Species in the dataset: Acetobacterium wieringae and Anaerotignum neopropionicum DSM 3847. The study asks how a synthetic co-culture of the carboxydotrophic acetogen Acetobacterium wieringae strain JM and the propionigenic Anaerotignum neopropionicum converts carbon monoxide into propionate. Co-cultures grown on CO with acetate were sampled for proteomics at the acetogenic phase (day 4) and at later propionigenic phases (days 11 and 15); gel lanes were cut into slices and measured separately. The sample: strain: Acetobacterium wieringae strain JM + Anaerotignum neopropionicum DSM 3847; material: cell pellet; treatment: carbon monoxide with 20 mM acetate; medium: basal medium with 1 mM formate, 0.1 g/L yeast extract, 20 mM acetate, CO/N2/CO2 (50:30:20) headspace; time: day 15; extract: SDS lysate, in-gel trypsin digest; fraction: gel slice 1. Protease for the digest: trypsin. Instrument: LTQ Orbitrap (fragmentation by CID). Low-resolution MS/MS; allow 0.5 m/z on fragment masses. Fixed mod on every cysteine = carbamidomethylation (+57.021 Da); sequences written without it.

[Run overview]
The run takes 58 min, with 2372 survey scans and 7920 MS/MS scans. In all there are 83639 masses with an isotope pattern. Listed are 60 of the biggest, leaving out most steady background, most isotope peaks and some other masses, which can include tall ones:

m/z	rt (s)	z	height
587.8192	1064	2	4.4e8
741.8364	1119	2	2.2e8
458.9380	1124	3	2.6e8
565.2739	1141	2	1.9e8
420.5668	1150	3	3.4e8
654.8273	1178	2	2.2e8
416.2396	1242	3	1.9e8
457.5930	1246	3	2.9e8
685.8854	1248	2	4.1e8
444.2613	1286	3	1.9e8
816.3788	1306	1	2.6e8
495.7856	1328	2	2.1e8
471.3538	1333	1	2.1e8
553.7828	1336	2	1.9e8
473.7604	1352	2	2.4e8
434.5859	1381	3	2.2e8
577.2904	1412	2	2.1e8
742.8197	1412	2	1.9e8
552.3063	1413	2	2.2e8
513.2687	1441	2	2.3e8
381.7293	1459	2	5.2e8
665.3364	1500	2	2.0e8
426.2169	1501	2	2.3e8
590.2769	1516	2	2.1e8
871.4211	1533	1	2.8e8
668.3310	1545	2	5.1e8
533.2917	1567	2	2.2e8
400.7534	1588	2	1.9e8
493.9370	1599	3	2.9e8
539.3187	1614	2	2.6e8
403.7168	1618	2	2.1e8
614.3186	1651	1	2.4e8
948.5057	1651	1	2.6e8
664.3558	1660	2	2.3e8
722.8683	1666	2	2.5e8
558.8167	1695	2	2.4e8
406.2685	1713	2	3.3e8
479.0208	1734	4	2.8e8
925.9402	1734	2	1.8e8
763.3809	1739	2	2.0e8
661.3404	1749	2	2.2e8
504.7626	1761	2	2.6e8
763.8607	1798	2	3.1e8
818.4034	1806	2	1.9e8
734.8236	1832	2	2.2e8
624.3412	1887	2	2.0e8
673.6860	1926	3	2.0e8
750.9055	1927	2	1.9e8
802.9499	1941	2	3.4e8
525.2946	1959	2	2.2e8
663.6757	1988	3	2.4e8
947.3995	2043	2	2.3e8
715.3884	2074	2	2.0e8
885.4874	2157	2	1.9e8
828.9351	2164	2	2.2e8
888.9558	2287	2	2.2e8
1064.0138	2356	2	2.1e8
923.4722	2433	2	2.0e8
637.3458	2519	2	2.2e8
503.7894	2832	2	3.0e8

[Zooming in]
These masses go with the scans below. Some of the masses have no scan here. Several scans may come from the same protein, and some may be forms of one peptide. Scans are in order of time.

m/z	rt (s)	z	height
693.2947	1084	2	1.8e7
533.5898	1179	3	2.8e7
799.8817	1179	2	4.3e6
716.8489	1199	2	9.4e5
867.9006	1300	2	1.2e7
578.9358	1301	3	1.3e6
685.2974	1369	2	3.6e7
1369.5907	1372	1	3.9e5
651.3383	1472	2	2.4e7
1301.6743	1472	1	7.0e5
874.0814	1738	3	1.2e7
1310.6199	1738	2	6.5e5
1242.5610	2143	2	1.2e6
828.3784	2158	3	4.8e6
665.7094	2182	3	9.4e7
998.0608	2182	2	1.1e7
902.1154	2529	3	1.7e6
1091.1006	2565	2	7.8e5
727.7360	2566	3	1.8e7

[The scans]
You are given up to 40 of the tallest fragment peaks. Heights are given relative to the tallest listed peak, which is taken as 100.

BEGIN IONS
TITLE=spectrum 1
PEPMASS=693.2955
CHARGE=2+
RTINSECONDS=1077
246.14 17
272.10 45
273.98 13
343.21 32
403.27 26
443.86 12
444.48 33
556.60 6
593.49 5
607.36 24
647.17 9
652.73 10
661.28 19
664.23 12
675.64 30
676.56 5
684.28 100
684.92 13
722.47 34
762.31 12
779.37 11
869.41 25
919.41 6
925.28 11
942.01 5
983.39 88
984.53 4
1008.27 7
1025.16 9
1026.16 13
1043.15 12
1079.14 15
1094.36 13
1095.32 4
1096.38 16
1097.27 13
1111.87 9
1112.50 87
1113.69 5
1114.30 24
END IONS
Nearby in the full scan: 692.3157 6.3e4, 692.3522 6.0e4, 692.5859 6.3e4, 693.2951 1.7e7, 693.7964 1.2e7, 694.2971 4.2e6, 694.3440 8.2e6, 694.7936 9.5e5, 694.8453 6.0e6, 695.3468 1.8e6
Marked peaks:
ion	m/z
y2	272.10
y3	343.21
y4	444.48
y5	607.36
y6	722.47
y7	869.41
y8	983.39
y9	1112.50
y9++	556.60
b2	273.98
b3	403.27
b5	664.23
b6	779.37
b8	1043.15
b9	1114.30
y9-H2O	1094.36
b5-NH3	647.17
b6-NH3	762.31
b7-NH3	925.28
b9-H2O	1096.38
a2	246.14
parent-H2O++	684.28
y8 13C	984.53
y9-H2O 13C	1095.32
b9-H2O 13C	1097.27
y9 13C	1113.69
What it could be: {"CLENM(ox)DYTAPR": "high, 99%"}

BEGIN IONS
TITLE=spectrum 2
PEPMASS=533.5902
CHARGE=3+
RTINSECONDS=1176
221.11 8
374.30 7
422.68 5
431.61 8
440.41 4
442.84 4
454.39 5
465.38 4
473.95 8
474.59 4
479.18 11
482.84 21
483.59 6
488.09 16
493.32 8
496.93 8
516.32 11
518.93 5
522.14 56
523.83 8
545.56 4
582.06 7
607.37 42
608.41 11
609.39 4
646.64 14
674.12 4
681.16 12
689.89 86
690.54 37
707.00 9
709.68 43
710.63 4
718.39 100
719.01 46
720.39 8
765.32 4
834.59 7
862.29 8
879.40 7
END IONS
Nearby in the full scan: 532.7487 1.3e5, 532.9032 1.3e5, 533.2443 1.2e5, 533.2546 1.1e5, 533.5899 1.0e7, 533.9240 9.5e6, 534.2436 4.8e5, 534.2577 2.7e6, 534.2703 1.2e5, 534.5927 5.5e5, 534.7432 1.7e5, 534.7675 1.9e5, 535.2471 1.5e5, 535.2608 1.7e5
Marked peaks:
ion	m/z
y4	493.32
y5	607.37
y6	720.39
y7	834.59
y10++	582.06
y11++	646.64
y12++	689.89
y13++	718.39
b2	221.11
b7	765.32
b8	879.40
b8++	440.41
b9++	496.93
b7-H2O++	374.30
b9-H2O++ or b9-NH3++	488.09
y5 13C	608.41
What it could be: {"YGSERGDNLNQFAK": "high, 99%"}

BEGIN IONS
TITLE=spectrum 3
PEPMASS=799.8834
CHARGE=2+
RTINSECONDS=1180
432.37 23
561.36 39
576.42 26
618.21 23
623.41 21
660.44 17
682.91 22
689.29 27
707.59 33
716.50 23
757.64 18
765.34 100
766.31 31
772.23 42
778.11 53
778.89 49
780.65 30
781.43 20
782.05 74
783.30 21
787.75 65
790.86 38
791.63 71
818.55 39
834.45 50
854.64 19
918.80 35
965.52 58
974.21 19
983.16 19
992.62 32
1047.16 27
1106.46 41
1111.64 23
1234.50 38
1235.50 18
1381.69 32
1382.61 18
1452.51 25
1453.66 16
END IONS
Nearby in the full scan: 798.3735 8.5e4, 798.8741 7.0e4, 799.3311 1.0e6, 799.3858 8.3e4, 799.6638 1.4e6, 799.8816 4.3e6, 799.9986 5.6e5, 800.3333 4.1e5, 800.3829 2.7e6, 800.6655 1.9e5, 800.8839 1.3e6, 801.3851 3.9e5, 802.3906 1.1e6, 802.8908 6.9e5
Marked peaks:
ion	m/z
y7	834.45
b7	765.34
b9	992.62
b10	1106.46
b11	1234.50
b12	1381.69
b13	1452.51
b5-NH3	576.42
parent-H2O++	790.86
b7 13C	766.31
b11 13C	1235.50
b12 13C	1382.61
b13 13C	1453.66
What it could be: {"YGSERGDNLNQFAK": "fairly high, 90%"}

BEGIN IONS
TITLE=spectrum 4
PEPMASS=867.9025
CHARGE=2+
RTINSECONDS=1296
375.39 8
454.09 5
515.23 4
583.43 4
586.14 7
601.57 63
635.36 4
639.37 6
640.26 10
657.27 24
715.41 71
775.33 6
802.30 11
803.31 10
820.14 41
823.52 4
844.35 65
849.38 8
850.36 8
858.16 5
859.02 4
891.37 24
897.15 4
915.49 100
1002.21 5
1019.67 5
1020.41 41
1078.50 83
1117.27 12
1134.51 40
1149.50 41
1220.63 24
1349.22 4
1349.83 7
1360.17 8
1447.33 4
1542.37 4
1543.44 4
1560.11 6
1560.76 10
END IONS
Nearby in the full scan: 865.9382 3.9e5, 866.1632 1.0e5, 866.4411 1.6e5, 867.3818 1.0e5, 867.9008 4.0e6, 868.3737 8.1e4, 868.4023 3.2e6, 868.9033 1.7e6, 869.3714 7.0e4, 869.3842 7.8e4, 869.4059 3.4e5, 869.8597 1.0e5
Marked peaks:
ion	m/z
y3	375.39
y6	715.41
y7	844.35
y8	915.49
y9	1078.50
y10	1149.50
y11	1220.63
y14++	775.33
b5	515.23
b6	586.14
b7	657.27
b8	820.14
b9	891.37
b10	1020.41
b11	1134.51
b15	1560.76
y5-H2O	583.43
b7-H2O	639.37
b7-NH3	640.26
b8-H2O	802.30
What it could be: {"GQEAEAAYAENPESIR": "high, 99%"}

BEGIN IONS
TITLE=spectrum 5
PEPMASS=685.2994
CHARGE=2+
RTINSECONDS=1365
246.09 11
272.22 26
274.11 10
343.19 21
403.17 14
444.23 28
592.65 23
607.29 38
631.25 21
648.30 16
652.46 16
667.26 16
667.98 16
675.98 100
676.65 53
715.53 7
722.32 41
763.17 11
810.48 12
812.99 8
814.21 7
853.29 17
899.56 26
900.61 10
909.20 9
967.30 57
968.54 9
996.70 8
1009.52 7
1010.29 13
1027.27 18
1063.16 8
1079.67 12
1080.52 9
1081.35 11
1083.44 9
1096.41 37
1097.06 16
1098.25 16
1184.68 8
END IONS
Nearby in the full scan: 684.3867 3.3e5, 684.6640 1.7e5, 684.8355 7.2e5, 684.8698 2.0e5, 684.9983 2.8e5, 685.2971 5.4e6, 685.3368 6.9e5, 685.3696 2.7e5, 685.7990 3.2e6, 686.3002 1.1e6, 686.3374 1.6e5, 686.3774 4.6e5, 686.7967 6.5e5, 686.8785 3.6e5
Relative to scan 1, the neutral mass is about 15.99 Da lighter. Shared peaks include that scan's b2, b3, y2, y3, y4, y5 and y6. Shifted by that mass: scan 1's b5 to 648.30, b6 to 763.17, b8 to 1027.27, b9 to 1098.25, y7 to 853.29.
Marked peaks:
ion	m/z
y2	272.22
y3	343.19
y4	444.23
y5	607.29
y6	722.32
y7	853.29
y8	967.30
y9	1096.41
b2	274.11
b3	403.17
b5	648.30
b6	763.17
b8	1027.27
b9	1098.25
b5-NH3	631.25
b7-NH3	909.20
b8-H2O	1009.52
b8-NH3	1010.29
b9-NH3	1081.35
a2	246.09
parent-H2O++	675.98
What it could be: {"CLENMDYTAPR": "high, 99%"}

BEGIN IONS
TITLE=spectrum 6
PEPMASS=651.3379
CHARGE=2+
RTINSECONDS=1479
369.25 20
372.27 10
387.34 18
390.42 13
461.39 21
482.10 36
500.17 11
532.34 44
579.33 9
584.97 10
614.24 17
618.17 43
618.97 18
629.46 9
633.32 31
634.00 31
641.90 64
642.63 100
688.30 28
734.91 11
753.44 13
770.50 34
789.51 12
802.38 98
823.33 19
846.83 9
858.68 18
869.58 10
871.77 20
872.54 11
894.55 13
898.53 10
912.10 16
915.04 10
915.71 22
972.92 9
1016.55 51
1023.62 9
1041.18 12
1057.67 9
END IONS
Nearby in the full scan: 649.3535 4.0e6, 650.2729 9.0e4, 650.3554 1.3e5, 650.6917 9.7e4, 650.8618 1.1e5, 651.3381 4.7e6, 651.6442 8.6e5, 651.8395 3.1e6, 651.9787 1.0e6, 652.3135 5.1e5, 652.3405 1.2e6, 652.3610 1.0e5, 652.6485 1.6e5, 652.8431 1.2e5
Marked peaks:
ion	m/z
y3	390.42
y4	461.39
y5	532.34
y7	688.30
y8	802.38
y9	915.71
y10	1016.55
b4	387.34
b5	500.17
b6	614.24
b8	770.50
y3-H2O	372.27
y9-NH3	898.53
b4-H2O	369.25
b8-NH3	753.44
b9-H2O	823.33
b10-H2O	894.55
b11-H2O	1023.62
parent-H2O++	642.63
What it could be: {"DGLTINGVAAENK": "high, 99%"}

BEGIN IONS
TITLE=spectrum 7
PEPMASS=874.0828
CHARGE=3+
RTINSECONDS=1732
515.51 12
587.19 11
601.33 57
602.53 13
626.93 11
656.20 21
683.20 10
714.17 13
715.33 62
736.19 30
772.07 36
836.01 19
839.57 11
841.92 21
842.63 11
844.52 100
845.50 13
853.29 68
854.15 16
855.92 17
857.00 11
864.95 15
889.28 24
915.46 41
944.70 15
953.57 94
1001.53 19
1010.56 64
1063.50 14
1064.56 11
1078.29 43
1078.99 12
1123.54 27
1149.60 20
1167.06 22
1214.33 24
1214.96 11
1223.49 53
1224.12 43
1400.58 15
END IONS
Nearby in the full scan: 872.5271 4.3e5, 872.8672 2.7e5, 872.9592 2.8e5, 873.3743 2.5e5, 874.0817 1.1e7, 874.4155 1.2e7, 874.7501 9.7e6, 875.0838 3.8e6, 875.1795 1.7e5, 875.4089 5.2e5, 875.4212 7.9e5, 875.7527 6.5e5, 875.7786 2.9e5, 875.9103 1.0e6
Relative to scan 4, this peptide measures about 885.44 Da heavier. Shared peaks include that scan's y6, y7, y8, y9 and y10. Shifted by that mass: scan 4's b5 to 1400.58 (b13 here).
Marked peaks:
ion	m/z
y5	601.33
y6	715.33
y7	844.52
y8	915.46
y9	1078.29
y10	1149.60
y15++	839.57
b13	1400.58
b14++	736.19
b15++	772.07
b16++	853.29
b17++	889.28
b18++	953.57
b19++	1010.56
b21++	1123.54
b22++	1167.06
b23++	1223.49
b18-H2O++	944.70
b19-H2O++	1001.53
y5 13C	602.53
y7 13C	845.50
What it could be: {"NHISGTLYGQEAEAAYAENPESIR": "fairly high, 90%"}

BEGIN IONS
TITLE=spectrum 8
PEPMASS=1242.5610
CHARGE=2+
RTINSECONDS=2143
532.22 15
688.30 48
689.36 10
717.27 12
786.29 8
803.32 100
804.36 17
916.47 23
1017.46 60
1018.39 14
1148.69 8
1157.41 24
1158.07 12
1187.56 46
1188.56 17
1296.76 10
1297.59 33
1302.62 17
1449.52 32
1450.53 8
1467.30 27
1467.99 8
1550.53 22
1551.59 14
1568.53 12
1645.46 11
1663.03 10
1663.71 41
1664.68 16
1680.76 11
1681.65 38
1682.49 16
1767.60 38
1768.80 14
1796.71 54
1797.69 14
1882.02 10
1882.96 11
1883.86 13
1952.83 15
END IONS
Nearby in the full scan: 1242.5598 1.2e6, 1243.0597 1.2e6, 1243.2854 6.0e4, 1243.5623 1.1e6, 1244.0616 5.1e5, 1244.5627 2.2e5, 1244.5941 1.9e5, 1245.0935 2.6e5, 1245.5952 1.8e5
Relative to scan 6, this peptide measures about 1182.45 Da heavier. Shared peaks include scan 6's y5 and y7. Shifted by that mass: that scan's b6 to 1796.71 (b17 here), b8 to 1952.83 (b19 here).
Marked peaks:
ion	m/z
y5	532.22
y7	688.30
y8	803.32
y9	916.47
y10	1017.46
y12	1187.56
y13	1302.62
y17	1767.60
y22++	1157.41
b7	717.27
b12	1297.59
b15	1568.53
b16	1681.65
b17	1796.71
b19	1952.83
y8-NH3	786.29
b15-H2O	1550.53
b16-H2O	1663.71
y14 or b14-H2O	1449.52
y7 13C	689.36
y8 13C	804.36
y10 13C	1018.39
y12 13C	1188.56
b15-H2O 13C	1551.59
b16-H2O 13C	1664.68
b16 13C	1682.49
y17 13C	1768.80
b17 13C	1797.69
What it could be: {"AVGCDVDGCTFDGLTIN(deam)GVAAENK": "high, 98%"}

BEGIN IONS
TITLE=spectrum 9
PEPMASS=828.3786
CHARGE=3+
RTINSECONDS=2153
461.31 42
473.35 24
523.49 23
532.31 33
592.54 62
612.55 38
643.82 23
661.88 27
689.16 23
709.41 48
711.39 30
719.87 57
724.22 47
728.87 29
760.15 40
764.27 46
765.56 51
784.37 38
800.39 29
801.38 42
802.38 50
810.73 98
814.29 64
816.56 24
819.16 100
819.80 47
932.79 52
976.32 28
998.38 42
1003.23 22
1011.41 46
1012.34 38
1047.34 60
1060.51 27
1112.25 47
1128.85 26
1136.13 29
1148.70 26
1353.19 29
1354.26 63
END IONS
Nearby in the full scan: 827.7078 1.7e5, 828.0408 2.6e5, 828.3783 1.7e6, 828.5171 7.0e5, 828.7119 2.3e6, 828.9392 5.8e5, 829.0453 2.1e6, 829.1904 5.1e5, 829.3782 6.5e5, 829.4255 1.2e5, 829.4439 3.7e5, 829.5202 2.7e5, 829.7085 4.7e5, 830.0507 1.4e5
Relative to scan 6, the neutral mass is about 1181.45 Da heavier. Recurring here: that scan's y4, y5 and y8.
Marked peaks:
ion	m/z
y4	461.31
y5	532.31
y8	802.38
y21++	1128.85
b19++	976.32
b21++	1047.34
b22++	1112.25
b20-H2O++	1003.23
What it could be: {"AVGCDVDGCTFDGLTINGVAAENK": "low, 60%"}

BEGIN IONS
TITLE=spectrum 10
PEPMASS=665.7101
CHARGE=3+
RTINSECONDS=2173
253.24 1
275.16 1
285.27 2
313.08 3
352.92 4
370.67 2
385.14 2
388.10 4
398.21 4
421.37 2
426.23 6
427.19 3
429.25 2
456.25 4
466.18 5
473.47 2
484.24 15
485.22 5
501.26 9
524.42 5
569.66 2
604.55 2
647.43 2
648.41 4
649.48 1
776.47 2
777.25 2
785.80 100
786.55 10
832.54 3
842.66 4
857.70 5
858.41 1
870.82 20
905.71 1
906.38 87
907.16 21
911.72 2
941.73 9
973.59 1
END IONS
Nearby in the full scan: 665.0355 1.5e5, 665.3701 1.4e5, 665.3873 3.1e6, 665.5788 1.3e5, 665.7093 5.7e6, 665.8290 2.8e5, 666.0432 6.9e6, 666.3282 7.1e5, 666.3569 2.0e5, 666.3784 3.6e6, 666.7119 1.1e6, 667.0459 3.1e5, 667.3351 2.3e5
Marked peaks:
ion	m/z
y14++	785.80
y16++	870.82
y17++	906.38
y17+++	604.55
y18++	941.73
b4	313.08
b5	426.23
y4-H2O	484.24
a5	398.21
What it could be: {"LAAGIPTSALKDPEETLLR": "fairly high, 90%"}

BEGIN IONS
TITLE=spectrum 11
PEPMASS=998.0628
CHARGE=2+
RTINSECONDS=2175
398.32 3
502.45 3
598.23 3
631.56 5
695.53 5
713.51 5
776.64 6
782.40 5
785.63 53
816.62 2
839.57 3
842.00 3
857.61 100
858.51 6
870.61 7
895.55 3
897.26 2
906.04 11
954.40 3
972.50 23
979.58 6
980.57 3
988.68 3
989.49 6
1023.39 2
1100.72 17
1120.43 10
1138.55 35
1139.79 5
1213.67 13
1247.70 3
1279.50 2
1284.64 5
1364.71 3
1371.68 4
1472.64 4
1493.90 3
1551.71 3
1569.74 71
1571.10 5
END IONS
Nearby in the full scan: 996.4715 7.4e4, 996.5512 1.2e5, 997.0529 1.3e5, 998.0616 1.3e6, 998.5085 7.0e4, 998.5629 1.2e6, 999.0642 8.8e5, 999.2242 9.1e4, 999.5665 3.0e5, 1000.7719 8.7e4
The same neutral mass as scan 10, at another charge and at about the same time. Recurring here: scan 10's y14++, y16++ and y17++.
Marked peaks:
ion	m/z
y4	502.45
y5	631.56
y7	857.61
y8	972.50
y9	1100.72
y10	1213.67
y11	1284.64
y12	1371.68
y13	1472.64
y14	1569.74
y14++	785.63
y15++	842.00
y16++	870.61
y17++	906.04
b9	782.40
b10	895.55
b12	1138.55
b14	1364.71
b15	1493.90
y7-H2O	839.57
y8-H2O	954.40
y14-H2O	1551.71
b12-H2O	1120.43
a5	398.32
y7 13C	858.51
What it could be: {"LAAGIPTSALKDPEETLLR": "high, 99%"}

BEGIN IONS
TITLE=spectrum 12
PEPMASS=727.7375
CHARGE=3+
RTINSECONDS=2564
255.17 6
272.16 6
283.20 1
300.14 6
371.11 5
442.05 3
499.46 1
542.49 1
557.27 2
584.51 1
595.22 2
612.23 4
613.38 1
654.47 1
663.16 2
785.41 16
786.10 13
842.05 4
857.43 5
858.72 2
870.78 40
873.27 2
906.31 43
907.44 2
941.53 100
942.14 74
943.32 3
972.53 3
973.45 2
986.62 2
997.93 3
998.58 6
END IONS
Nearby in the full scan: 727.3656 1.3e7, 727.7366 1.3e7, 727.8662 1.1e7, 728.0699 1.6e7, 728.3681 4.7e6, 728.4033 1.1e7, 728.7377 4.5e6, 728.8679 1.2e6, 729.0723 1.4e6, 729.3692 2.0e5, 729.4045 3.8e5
Relative to scan 11, this peptide measures about 186.08 Da heavier. Recurring here: scan 11's y7, y8, y14++, y15++, y16++ and y17++.
Marked peaks:
ion	m/z
y7	857.43
y8	972.53
y14++	785.41
y15++	842.05
y16++	870.78
y17++	906.31
y18++	941.53
y19++	997.93
b2	300.14
b3	371.11
b4	442.05
b6	612.23
a2	272.16
b6 13C	613.38
y8 13C	973.45
What it could be: {"WLAAGIPTSALKDPEETLLR": "fairly high, 90%"}

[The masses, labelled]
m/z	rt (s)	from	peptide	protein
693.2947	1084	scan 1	CLENM(ox)DYTAPR	Endo-1,4-beta-xylanase A (A0A136WID8)
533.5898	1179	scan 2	YGSERGDNLNQFAK	Endo-1,4-beta-xylanase A (A0A136WID8)
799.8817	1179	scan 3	YGSERGDNLNQFAK	Endo-1,4-beta-xylanase A (A0A136WID8)
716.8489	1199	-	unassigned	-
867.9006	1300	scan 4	GQEAEAAYAENPESIR	Endo-1,4-beta-xylanase A (A0A136WID8)
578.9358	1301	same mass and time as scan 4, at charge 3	GQEAEAAYAENPESIR	Endo-1,4-beta-xylanase A (A0A136WID8)
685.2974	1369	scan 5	CLENMDYTAPR	Endo-1,4-beta-xylanase A (A0A136WID8)
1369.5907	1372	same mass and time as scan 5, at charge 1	CLENMDYTAPR	Endo-1,4-beta-xylanase A (A0A136WID8)
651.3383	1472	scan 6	DGLTINGVAAENK	Endo-1,4-beta-xylanase A (A0A136WID8)
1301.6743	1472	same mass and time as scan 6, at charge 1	DGLTINGVAAENK	Endo-1,4-beta-xylanase A (A0A136WID8)
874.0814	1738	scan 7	NHISGTLYGQEAEAAYAENPESIR	Endo-1,4-beta-xylanase A (A0A136WID8)
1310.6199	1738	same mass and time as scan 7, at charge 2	NHISGTLYGQEAEAAYAENPESIR	Endo-1,4-beta-xylanase A (A0A136WID8)
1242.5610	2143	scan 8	AVGCDVDGCTFDGLTIN(deam)GVAAENK	Endo-1,4-beta-xylanase A (A0A136WID8)
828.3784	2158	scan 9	AVGCDVDGCTFDGLTINGVAAENK (uncertain)	Endo-1,4-beta-xylanase A (A0A136WID8), if the peptide is right
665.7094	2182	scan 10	LAAGIPTSALKDPEETLLR	Endo-1,4-beta-xylanase A (A0A136WID8)
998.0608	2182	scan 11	LAAGIPTSALKDPEETLLR	Endo-1,4-beta-xylanase A (A0A136WID8)
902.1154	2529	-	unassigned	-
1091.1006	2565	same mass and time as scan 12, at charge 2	WLAAGIPTSALKDPEETLLR	Endo-1,4-beta-xylanase A (A0A136WID8)
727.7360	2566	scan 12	WLAAGIPTSALKDPEETLLR	Endo-1,4-beta-xylanase A (A0A136WID8)

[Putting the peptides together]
- Scans 1, 2, 3, 4, 5, 6, 7, 8, 10, 11 and 12: 8 peptides of Endo-1,4-beta-xylanase A (xynA1_1, A0A136WID8, Anaerotignum neopropionicum). These scans cover residues 754-777, 847-870, 955-968, 974-993 and 1000-1010 of its 1515 residues. Scan 9 may belong here too.